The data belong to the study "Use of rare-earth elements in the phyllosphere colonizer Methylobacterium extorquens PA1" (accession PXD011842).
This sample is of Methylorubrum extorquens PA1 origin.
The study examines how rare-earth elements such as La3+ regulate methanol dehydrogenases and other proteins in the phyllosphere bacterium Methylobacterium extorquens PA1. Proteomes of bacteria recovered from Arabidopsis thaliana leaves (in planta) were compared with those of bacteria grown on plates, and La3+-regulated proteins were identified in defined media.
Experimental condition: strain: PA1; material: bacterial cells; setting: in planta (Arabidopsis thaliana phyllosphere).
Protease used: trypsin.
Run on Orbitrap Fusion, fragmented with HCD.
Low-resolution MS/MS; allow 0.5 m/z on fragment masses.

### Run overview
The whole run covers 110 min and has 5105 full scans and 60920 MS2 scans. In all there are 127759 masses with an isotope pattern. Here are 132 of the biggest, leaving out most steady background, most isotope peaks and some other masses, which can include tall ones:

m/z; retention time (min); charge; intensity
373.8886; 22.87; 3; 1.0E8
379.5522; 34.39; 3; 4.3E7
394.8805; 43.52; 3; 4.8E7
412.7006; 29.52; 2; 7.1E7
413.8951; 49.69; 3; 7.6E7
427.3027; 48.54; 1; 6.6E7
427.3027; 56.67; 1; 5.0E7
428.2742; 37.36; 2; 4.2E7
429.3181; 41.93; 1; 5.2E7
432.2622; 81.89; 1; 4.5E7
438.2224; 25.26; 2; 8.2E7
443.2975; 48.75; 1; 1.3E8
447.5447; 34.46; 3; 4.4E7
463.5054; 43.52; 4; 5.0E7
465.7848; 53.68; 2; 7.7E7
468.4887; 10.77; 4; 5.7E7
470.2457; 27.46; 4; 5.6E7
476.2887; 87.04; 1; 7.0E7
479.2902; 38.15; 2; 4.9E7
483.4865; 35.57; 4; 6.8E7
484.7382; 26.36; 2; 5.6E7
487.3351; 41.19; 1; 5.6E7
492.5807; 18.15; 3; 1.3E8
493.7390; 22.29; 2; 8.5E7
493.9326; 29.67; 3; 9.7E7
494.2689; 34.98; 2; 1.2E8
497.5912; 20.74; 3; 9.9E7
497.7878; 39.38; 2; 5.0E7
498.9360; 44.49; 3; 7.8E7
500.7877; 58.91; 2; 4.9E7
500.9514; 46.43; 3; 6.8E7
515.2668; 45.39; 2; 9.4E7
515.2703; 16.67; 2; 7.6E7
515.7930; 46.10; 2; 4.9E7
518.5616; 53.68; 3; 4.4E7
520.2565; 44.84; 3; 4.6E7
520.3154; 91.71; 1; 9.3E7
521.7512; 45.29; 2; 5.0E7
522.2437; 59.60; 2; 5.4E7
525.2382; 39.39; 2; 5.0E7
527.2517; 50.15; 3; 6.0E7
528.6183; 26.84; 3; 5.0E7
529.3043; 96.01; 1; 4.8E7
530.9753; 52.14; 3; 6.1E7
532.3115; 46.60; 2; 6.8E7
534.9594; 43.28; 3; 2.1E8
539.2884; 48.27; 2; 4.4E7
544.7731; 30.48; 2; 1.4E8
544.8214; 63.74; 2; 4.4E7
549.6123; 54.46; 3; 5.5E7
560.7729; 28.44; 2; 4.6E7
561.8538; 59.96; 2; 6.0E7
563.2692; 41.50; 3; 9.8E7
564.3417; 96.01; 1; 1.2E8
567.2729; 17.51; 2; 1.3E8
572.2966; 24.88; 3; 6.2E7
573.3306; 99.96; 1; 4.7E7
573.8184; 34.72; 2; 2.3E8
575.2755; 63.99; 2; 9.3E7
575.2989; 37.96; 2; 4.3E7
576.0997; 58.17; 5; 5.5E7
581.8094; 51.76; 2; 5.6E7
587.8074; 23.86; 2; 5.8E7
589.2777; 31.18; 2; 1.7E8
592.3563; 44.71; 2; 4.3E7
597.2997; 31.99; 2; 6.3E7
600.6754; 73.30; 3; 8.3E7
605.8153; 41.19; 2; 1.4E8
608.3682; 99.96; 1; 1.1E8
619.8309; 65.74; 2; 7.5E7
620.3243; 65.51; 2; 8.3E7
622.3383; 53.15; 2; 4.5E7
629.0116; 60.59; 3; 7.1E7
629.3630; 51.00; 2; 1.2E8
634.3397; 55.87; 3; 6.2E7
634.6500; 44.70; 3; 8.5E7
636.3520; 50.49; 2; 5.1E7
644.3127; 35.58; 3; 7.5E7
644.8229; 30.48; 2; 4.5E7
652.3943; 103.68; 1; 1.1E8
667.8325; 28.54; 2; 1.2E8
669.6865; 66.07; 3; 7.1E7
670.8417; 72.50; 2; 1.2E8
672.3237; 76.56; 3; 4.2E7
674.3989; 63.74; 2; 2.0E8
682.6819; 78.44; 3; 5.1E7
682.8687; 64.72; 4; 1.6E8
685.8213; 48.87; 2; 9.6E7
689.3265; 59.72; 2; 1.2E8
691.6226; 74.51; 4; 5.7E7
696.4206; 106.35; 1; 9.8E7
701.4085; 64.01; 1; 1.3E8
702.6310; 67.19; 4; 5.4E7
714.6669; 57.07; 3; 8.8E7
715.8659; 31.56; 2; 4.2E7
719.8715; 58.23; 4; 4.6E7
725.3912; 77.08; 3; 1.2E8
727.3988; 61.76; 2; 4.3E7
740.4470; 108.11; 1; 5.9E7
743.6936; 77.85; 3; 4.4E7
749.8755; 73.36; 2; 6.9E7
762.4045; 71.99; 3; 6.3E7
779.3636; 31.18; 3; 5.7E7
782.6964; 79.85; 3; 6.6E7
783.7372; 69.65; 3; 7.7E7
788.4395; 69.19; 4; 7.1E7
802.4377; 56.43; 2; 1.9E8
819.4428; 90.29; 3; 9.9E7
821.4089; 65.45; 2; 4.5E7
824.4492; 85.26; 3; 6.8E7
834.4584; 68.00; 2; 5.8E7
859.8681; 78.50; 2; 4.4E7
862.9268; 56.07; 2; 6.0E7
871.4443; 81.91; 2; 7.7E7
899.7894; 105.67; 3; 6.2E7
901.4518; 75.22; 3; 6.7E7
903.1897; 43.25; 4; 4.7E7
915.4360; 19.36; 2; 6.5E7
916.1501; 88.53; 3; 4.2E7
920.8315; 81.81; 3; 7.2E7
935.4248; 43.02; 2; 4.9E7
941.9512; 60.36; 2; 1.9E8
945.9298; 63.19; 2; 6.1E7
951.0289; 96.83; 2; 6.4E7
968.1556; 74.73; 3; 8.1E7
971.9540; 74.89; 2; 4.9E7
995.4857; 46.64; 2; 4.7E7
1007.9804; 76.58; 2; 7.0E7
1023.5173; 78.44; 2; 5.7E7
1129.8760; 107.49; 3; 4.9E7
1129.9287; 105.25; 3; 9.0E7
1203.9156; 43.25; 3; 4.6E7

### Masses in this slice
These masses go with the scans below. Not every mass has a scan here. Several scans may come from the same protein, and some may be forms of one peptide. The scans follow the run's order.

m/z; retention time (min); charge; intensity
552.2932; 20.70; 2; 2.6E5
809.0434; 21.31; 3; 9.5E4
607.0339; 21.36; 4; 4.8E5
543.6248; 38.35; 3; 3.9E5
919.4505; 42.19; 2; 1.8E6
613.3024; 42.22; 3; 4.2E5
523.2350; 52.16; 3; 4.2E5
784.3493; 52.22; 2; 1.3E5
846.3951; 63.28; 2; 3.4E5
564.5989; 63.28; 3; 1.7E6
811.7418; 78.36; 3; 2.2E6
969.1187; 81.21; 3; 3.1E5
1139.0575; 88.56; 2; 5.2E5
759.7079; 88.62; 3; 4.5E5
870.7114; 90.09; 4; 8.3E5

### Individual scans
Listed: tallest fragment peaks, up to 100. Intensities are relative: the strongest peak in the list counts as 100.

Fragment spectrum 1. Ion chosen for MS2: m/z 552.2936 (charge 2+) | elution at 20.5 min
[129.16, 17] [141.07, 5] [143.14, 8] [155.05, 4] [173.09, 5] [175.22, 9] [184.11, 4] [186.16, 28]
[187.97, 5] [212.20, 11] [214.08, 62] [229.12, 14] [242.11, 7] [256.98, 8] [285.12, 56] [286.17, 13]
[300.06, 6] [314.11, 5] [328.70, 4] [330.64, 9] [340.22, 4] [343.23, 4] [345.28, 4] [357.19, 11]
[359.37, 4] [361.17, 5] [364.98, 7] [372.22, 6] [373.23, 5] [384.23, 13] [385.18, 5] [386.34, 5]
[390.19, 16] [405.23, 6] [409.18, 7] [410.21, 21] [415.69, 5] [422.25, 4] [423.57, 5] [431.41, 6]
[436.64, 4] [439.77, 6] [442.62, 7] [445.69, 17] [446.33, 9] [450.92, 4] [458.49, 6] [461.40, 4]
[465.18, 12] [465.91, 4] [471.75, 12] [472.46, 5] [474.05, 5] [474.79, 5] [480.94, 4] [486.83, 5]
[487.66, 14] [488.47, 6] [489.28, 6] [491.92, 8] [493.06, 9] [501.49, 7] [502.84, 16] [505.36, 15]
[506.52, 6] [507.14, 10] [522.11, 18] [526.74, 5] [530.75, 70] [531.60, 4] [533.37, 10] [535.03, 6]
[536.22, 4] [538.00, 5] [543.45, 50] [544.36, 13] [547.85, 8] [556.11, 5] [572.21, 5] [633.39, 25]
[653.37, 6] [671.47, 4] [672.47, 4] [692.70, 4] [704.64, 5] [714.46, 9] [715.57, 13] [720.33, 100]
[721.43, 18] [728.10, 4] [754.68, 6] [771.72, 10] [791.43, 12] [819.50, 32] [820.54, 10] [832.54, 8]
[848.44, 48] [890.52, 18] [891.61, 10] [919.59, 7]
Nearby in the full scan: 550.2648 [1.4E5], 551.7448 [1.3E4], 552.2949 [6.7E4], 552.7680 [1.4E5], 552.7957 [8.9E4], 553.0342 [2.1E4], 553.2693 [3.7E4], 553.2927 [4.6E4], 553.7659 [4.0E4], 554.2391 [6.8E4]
Fragment matches: y1 at 175.22 | y3 at 390.19 | y4 at 505.36 | y5 at 633.39 | y6 at 720.33 | y7 at 819.50 | y7²⁺ at 410.21 | y8 at 890.52 | y8²⁺ at 445.69 | b2 at 214.08 | b3 at 285.12 | b4 at 384.23 | b7 at 714.46 | y3-H2O at 372.22 | a2 at 186.16 | prec-H2O²⁺ at 543.45 | y4 13C at 506.52 | y6 13C at 721.43 | y7 13C at 820.54 | y8 13C at 891.61
Candidate peptides:
- [Carbamyl]-GLAVSKDQSR (confidence 0.85)

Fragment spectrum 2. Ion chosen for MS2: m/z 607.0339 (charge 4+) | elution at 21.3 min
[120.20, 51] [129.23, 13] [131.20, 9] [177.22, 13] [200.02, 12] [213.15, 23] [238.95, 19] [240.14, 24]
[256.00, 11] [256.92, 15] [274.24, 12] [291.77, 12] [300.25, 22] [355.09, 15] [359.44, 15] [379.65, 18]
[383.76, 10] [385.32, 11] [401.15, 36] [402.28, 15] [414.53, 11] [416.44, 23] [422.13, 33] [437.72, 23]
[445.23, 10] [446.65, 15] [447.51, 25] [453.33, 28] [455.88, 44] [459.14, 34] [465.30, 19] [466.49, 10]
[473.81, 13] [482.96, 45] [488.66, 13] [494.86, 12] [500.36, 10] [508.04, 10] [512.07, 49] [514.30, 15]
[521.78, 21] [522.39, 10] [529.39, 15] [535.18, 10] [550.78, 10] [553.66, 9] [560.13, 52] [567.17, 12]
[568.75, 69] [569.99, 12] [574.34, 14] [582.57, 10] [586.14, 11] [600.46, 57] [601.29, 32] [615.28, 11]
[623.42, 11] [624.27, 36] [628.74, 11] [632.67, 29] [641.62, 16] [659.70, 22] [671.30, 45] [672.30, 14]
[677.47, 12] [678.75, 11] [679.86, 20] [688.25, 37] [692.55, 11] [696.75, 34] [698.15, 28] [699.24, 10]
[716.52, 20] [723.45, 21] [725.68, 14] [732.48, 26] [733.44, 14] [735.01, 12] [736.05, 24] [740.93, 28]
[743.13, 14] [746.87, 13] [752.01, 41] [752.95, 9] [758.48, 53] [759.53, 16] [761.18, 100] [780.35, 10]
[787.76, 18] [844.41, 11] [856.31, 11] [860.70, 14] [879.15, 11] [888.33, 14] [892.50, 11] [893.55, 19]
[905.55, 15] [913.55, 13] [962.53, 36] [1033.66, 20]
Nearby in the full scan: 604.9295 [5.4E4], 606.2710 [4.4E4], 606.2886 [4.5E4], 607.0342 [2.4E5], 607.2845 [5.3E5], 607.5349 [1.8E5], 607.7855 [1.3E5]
Fragment matches: y2 at 213.15 | y3 at 300.25 | y4 at 401.15 | y5 at 529.39 | y6 at 600.46 | y7 at 671.30 | y9 at 905.55 | y10 at 962.53 | b2²⁺ at 129.23 | b4 at 522.39 | b5 at 623.42 | b8²⁺ at 455.88 | b10²⁺ at 568.75 | b12²⁺ at 696.75 | b13²⁺ at 732.48 | b14²⁺ at 761.18 | b17²⁺ at 913.55 | b8-H2O at 892.50 | y8 or y15²⁺ at 758.48 | imm. F at 120.20 | y7 13C at 672.30
Candidate peptides:
- QKHQTEASPEQQAGFSAAQTSGH (confidence 0.99)

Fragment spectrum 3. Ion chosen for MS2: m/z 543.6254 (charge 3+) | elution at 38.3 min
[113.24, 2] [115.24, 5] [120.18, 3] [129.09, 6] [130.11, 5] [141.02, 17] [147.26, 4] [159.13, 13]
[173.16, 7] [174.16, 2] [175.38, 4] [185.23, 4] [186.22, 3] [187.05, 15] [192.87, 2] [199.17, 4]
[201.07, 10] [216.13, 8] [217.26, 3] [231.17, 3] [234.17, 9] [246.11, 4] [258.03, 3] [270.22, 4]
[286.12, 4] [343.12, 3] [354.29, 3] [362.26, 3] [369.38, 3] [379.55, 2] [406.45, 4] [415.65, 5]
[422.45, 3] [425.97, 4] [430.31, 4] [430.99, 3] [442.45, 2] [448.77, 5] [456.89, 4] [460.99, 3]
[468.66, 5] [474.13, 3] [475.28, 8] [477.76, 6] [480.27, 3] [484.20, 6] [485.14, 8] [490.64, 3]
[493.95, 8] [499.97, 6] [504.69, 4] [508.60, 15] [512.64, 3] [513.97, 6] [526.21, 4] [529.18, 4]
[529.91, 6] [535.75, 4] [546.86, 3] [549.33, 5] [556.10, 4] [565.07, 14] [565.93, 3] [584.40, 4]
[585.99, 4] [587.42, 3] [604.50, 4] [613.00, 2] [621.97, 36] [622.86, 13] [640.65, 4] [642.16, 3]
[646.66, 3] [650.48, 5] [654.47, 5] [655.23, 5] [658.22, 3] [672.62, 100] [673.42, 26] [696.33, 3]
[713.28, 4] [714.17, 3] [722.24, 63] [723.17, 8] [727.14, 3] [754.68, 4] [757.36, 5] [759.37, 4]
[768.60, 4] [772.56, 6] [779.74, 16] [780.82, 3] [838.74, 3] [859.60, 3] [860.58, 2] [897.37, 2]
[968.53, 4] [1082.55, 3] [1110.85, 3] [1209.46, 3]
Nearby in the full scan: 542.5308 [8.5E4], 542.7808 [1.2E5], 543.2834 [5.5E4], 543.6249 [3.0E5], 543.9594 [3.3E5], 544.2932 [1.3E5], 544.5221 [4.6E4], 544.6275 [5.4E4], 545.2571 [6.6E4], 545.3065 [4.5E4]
Fragment matches: y1 at 147.26 | y2 at 234.17 | y5 at 475.28 | y8 at 772.56 | y9 at 859.60 | y10²⁺ at 508.60 | y11²⁺ at 565.07 | y12²⁺ at 621.97 | y13²⁺ at 672.62 | y14²⁺ at 722.24 | y15²⁺ at 779.74 | b2 at 187.05 | b3 at 286.12 | a2 at 159.13
Candidate peptides:
- ADVTNLRSPAEAGLSK (confidence 0.99)

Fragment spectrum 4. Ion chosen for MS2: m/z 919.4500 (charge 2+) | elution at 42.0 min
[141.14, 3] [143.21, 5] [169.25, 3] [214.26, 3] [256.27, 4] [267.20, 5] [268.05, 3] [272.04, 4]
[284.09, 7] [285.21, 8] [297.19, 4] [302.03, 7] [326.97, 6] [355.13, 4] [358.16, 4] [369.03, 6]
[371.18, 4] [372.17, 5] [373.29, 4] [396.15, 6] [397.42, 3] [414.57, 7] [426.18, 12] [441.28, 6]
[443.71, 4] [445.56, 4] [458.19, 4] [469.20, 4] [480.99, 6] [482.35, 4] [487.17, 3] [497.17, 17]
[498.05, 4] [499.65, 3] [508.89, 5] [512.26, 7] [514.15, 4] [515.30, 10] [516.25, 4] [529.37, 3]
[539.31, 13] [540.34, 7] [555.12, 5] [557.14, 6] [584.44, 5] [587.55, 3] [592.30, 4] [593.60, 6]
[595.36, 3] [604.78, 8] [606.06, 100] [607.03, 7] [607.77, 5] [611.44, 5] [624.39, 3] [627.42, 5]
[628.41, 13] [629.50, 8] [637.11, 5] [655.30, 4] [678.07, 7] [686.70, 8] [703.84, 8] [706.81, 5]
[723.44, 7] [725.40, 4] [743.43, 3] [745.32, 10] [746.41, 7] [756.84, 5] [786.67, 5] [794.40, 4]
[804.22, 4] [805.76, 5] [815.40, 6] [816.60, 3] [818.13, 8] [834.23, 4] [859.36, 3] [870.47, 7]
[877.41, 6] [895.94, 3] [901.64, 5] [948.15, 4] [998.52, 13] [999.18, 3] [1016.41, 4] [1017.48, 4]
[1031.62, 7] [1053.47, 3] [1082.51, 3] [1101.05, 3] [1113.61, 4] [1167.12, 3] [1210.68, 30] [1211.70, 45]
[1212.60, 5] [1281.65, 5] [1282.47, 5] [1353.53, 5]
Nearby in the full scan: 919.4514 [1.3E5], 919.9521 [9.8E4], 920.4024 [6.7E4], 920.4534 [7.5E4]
Fragment matches: y7 at 745.32 | y11 at 1113.61 | y12 at 1210.68 | y12²⁺ at 606.06 | y13 at 1281.65 | b2 at 143.21 | b3 at 256.27 | b7 at 628.41 | b8 at 725.40 | y10-H2O at 998.52 | b6-H2O at 539.31 | a6 at 529.37
Candidate peptides:
- AAITEAAPPAEAPSEDAAR (confidence 0.90)

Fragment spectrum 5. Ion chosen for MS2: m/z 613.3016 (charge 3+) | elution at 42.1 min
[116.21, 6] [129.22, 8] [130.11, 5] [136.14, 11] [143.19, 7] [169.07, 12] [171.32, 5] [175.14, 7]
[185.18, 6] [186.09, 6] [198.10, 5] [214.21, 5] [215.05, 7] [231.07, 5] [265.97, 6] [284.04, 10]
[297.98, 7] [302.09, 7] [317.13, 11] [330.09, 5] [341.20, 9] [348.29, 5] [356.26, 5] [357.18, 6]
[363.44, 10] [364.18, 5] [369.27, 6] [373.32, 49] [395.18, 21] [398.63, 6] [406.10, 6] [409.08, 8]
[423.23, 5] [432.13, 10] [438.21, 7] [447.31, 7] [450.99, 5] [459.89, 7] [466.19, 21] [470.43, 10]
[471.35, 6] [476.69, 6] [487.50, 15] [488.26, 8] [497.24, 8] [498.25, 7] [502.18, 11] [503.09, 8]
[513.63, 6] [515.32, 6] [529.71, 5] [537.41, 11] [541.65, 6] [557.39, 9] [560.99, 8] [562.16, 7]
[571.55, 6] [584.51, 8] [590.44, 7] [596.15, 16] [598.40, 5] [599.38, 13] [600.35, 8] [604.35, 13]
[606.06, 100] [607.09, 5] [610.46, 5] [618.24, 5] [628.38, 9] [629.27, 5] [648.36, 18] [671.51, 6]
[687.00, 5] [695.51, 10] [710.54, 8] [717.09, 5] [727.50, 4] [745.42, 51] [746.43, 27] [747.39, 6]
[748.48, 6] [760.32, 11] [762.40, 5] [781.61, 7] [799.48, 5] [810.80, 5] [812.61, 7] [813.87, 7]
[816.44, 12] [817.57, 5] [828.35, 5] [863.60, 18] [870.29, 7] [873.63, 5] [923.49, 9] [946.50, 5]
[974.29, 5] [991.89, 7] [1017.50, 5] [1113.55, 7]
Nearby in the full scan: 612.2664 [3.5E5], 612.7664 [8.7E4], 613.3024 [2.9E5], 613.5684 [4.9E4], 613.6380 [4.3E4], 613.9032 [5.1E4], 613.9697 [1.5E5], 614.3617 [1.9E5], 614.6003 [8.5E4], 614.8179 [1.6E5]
The same neutral mass as scan 4, in a different charge state and at about the same time. The peaks in common include that scan's b2, b7, y7, y11 and y12²⁺.
Fragment matches: y1 at 175.14 | y3 at 317.13 | y4 at 432.13 | y6 at 648.36 | y7 at 745.42 | y7²⁺ at 373.32 | y8 at 816.44 | y11 at 1113.55 | y12²⁺ at 606.06 | b2 at 143.19 | b4 at 357.18 | b7 at 628.38 | b8²⁺ at 363.44 | b10²⁺ at 447.31 | b13²⁺ at 596.15 | b6 or y11²⁺ at 557.39 | b7 13C at 629.27 | y7 13C at 746.43 | y8 13C at 817.57
Candidate peptides:
- AAITEAAPPAEAPSEDAAR (confidence 0.99)

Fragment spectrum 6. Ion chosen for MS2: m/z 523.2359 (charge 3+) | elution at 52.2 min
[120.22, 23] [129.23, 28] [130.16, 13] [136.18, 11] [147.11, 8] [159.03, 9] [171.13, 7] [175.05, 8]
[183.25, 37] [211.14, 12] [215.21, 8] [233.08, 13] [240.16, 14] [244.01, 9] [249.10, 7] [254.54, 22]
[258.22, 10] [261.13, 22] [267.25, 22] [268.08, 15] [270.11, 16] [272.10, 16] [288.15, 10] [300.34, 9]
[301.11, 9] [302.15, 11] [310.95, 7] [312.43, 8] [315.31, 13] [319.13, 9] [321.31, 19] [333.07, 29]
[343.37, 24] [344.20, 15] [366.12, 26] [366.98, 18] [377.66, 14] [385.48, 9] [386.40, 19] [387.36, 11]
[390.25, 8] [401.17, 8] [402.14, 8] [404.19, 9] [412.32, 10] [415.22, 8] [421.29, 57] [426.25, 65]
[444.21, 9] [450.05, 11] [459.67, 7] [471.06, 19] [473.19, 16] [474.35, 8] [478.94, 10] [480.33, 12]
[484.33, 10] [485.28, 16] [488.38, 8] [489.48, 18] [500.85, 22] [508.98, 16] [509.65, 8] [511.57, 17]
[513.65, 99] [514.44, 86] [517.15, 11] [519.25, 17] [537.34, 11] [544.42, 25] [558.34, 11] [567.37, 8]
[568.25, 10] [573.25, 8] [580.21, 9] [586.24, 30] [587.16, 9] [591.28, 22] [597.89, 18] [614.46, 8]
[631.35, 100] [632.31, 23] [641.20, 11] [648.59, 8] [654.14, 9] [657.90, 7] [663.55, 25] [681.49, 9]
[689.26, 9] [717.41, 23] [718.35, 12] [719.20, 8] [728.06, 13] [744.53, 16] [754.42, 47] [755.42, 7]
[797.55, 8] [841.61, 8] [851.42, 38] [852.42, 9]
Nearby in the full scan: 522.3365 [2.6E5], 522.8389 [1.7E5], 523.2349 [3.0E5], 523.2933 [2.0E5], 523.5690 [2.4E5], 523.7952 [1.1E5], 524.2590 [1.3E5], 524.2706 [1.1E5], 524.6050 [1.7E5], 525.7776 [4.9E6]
Fragment matches: y1 at 147.11 | y2 at 333.07 | y4 at 591.28 | y5 at 754.42 | y6 at 851.42 | y6²⁺ at 426.25 | b2 at 267.25 | b3 at 366.12 | b5 at 586.24 | b6 at 717.41 | b8²⁺ at 489.48 | b2-H2O at 249.10 | imm. Y at 136.18 | imm. W at 159.03 | b5 13C at 587.16 | b6 13C at 718.35 | y5 13C at 755.42 | y6 13C at 852.42
Candidate peptides:
- EHVYGMPYEEWK (confidence 0.99)

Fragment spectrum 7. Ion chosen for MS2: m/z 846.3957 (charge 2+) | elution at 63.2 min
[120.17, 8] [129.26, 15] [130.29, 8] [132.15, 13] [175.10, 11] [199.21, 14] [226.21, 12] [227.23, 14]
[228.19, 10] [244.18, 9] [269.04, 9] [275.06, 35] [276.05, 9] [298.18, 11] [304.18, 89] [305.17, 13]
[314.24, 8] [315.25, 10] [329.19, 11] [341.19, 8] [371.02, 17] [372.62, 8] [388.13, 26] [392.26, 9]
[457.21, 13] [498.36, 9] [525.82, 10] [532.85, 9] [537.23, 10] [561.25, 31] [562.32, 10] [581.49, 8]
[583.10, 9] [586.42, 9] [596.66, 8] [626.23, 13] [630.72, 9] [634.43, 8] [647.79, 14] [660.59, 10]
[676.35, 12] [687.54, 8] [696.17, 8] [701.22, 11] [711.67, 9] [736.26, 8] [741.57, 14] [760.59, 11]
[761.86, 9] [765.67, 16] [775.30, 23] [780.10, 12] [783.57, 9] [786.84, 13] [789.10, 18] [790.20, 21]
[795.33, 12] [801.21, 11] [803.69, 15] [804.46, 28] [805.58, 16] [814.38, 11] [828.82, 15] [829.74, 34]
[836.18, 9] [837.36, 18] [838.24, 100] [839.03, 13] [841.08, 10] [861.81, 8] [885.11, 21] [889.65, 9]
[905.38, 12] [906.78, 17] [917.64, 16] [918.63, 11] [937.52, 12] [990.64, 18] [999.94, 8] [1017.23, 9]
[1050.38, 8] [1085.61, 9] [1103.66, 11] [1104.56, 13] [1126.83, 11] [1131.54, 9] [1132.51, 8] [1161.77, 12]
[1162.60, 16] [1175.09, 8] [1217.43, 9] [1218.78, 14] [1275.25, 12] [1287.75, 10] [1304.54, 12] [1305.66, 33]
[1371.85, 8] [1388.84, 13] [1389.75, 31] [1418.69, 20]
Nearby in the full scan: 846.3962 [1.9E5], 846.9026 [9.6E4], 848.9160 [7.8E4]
Fragment matches: y1 at 175.10 | y2 at 304.18 | y5 at 561.25 | y6 at 676.35 | y7 at 804.46 | y9 at 1103.66 | y11 at 1304.54 | b2 at 275.06 | b3 at 388.13 | b6 at 775.30 | b9 at 1131.54 | b4-H2O at 457.21 | prec-H2O²⁺ at 837.36 | prec-NH3²⁺ at 838.24 | y5 13C at 562.32 | y7 13C at 805.58
Candidate peptides:
- NC[Carbamidomethyl]LSNWLKDAADER (confidence 0.99)

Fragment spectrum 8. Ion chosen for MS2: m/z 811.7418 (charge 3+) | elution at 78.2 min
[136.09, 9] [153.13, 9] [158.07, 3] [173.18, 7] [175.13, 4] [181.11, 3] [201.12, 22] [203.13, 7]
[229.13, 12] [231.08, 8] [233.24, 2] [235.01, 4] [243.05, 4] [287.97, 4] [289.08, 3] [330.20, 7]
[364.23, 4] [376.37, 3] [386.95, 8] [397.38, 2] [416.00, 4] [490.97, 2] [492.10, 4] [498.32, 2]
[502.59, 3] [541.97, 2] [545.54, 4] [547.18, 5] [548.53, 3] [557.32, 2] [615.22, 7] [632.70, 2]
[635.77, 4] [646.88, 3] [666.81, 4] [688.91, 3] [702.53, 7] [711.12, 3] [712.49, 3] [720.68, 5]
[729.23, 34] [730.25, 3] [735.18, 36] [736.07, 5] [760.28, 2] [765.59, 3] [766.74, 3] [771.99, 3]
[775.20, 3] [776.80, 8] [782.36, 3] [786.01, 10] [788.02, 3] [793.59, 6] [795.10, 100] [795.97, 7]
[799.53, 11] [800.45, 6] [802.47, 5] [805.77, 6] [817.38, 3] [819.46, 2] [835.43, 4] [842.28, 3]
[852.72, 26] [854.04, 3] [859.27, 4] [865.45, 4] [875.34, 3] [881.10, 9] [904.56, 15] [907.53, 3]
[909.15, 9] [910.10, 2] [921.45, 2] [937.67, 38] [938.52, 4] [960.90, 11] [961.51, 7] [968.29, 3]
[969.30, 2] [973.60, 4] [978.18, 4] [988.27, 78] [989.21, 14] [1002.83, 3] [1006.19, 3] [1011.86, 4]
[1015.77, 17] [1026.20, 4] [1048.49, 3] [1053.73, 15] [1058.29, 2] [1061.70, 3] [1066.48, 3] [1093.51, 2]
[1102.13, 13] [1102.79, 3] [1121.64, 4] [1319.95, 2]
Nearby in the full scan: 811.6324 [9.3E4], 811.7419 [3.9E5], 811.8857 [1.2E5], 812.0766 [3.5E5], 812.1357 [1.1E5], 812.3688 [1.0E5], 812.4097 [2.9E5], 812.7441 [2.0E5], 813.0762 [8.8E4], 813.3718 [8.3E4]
Fragment matches: y1 at 175.13 | y8 at 961.51 | y14²⁺ at 795.10 | y15²⁺ at 852.72 | y16²⁺ at 909.15 | y17²⁺ at 937.67 | y18²⁺ at 988.27 | y19²⁺ at 1053.73 | y20²⁺ at 1102.13 | y20³⁺ at 735.18 | b2 at 231.08 | y14-H2O²⁺ at 786.01 | y20-H2O³⁺ at 729.23 | a2 at 203.13
Candidate peptides:
- TEPMTGIDPATQTELEAAVFRR (confidence 0.99)

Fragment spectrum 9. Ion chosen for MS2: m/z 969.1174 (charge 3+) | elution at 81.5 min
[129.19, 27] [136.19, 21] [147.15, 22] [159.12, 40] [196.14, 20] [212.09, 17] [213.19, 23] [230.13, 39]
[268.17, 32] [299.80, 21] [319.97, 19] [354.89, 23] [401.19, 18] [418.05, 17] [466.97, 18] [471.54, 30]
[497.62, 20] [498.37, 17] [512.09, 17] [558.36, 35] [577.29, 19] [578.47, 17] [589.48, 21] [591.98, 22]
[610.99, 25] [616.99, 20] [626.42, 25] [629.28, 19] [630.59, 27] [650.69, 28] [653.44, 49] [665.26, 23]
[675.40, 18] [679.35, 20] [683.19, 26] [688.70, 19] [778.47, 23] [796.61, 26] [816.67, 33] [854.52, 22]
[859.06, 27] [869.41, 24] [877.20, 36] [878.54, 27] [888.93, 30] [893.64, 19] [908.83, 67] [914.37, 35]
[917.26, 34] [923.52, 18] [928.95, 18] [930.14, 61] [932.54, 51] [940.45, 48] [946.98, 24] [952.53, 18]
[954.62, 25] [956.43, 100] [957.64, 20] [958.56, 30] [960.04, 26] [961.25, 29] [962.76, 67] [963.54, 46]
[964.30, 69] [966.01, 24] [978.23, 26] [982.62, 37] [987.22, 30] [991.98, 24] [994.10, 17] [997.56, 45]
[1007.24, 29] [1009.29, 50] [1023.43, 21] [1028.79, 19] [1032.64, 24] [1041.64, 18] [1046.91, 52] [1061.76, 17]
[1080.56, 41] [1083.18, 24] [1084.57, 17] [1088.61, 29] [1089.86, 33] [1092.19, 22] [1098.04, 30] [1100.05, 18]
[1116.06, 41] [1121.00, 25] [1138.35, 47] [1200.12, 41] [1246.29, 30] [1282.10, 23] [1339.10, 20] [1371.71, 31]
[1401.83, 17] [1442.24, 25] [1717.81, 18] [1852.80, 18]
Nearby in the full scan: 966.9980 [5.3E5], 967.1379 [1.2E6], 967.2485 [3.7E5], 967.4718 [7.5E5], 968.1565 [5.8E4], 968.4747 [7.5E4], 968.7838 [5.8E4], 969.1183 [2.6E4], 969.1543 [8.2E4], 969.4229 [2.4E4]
Fragment matches: -
Candidate peptides: no confident match

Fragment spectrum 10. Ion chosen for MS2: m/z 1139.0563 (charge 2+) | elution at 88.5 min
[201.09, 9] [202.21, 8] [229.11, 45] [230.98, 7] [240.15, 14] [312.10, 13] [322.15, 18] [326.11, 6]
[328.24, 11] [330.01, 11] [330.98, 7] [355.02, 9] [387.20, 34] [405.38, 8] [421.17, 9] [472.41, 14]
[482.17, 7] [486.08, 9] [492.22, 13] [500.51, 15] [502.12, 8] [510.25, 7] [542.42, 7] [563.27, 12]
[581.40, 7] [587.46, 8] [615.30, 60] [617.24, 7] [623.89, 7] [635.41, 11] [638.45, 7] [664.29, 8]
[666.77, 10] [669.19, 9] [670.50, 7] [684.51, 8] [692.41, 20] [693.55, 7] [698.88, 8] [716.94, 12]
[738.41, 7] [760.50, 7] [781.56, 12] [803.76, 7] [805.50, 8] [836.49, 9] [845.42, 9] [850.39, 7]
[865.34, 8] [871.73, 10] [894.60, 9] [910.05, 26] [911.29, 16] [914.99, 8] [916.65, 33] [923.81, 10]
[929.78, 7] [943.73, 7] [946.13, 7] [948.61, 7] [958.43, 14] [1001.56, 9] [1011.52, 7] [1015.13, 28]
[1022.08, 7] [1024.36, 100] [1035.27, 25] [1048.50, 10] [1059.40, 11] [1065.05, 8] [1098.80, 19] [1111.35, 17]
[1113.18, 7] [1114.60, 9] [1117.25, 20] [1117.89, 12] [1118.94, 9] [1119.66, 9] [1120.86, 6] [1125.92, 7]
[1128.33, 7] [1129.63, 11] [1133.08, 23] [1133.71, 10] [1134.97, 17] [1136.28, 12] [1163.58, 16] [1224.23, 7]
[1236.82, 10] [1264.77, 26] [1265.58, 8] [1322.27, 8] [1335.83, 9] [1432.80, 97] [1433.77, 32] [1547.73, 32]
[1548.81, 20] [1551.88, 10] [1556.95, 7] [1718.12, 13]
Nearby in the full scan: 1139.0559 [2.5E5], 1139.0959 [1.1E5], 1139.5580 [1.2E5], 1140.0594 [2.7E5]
Relative to scan 8, this peptide measures about 156.11 Da lighter. Recurring here: scan 8's b2. Moved by the same mass, divided by the ion's charge: that scan's y8 to 805.50 (y7 here), y14²⁺ to 716.94 (y13²⁺ here), y18²⁺ to 910.05 (y17²⁺ here), y20²⁺ to 1024.36 (y19²⁺ here).
Fragment matches: y2 at 322.15 | y3 at 421.17 | y4 at 492.22 | y5 at 563.27 | y6 at 692.41 | y7 at 805.50 | y10 at 1163.58 | y11 at 1264.77 | y12 at 1335.83 | y13 at 1432.80 | y13²⁺ at 716.94 | y14 at 1547.73 | y17²⁺ at 910.05 | y19²⁺ at 1024.36 | b2 at 230.98 | b3 at 328.24 | b6 at 617.24 | b8 at 845.42 | b11 at 1114.60 | y11-H2O²⁺ at 623.89 | y16-H2O²⁺ at 850.39 | y6 13C at 693.55 | y11 13C at 1265.58 | y13 13C at 1433.77 | y14 13C at 1548.81
Candidate peptides:
- TEPMTGIDPATQTELEAAVFR (confidence 0.99)

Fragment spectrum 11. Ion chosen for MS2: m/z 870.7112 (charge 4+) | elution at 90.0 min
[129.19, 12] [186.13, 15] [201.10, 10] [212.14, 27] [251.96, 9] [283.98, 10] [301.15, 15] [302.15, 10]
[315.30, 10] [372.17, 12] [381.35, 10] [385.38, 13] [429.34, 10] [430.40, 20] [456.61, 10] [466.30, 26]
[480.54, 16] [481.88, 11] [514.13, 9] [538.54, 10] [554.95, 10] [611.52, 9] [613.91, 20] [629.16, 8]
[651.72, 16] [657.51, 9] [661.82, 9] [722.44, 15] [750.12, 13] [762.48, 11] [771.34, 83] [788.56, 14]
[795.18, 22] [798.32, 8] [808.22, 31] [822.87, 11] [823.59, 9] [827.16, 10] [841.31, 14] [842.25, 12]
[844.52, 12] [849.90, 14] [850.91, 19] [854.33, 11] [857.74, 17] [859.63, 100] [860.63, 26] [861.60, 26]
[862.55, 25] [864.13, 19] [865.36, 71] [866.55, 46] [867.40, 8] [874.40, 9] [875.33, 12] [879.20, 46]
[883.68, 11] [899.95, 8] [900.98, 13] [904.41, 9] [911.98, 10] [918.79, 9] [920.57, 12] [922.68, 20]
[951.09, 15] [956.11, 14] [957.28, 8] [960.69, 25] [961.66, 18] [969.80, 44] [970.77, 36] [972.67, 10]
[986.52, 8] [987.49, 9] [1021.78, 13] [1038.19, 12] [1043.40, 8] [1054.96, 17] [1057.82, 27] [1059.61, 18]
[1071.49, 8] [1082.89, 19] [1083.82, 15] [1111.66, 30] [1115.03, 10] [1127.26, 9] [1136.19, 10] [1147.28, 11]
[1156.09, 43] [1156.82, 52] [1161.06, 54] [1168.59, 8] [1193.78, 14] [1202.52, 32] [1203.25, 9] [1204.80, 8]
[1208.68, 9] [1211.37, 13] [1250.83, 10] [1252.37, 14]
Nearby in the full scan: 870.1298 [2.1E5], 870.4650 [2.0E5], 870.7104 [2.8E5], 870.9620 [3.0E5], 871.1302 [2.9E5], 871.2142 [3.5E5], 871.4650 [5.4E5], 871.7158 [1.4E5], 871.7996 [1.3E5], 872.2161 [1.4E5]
Fragment matches: y7 at 762.48 | y8 at 859.63 | y9 at 960.69 | y10 at 1059.61 | y17²⁺ at 899.95 | y20²⁺ at 1071.49 | y21²⁺ at 1115.03 | b7²⁺ at 385.38 | b18²⁺ at 969.80 | b20²⁺ at 1082.89 | b22²⁺ at 1161.06 | b23²⁺ at 1211.37 | b23³⁺ at 808.22 | b23-H2O²⁺ at 1202.52 | b30-H2O³⁺ at 1043.40 | y8 13C at 860.63 | y9 13C at 961.66
Candidate peptides:
- LTFVNGHLVASLSDLDRVPEGVTVTPLNEAMGK (confidence 0.90)

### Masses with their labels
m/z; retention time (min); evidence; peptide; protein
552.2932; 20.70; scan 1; [Carbamyl]-GLAVSKDQSR; DUF1244 domain-containing protein (A0AAX3W9R0)
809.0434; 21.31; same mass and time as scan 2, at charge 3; QKHQTEASPEQQAGFSAAQTSGH; DUF1244 domain-containing protein (A0AAX3W9R0)
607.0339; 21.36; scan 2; QKHQTEASPEQQAGFSAAQTSGH; DUF1244 domain-containing protein (A0AAX3W9R0)
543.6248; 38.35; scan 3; ADVTNLRSPAEAGLSK; SufD family Fe-S cluster assembly protein (A0AAX3WF51)
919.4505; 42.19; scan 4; AAITEAAPPAEAPSEDAAR; SufD family Fe-S cluster assembly protein (A0AAX3WF51)
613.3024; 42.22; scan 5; AAITEAAPPAEAPSEDAAR; SufD family Fe-S cluster assembly protein (A0AAX3WF51)
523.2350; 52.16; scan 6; EHVYGMPYEEWK; DUF1244 domain-containing protein (A0AAX3W9R0)
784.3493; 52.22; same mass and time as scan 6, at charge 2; EHVYGMPYEEWK; DUF1244 domain-containing protein (A0AAX3W9R0)
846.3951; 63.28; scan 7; NC[Carbamidomethyl]LSNWLKDAADER; DUF1244 domain-containing protein (A0AAX3W9R0)
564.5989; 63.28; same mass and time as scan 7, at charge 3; NC[Carbamidomethyl]LSNWLKDAADER; DUF1244 domain-containing protein (A0AAX3W9R0)
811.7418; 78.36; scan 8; TEPMTGIDPATQTELEAAVFRR; DUF1244 domain-containing protein (A0AAX3W9R0)
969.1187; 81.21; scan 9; unknown; -
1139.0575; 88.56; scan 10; TEPMTGIDPATQTELEAAVFR; DUF1244 domain-containing protein (A0AAX3W9R0)
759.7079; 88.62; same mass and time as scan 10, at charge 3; TEPMTGIDPATQTELEAAVFR; DUF1244 domain-containing protein (A0AAX3W9R0)
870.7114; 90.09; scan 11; LTFVNGHLVASLSDLDRVPEGVTVTPLNEAMGK; SufD family Fe-S cluster assembly protein (A0AAX3WF51)

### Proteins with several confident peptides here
- Scans 1, 2, 6, 7, 8 and 10: 6 peptides of DUF1244 domain-containing protein (KEC54_15450, A0AAX3W9R0, Methylorubrum extorquens). These scans cover residues 2-23 and 48-106 of its 106 residues.
- Scans 3, 4, 5 and 11: 3 peptides of SufD family Fe-S cluster assembly protein (KEC54_22400, A0AAX3WF51, Methylorubrum extorquens). These scans cover residues 2-17, 61-79 and 96-128 of its 440 residues.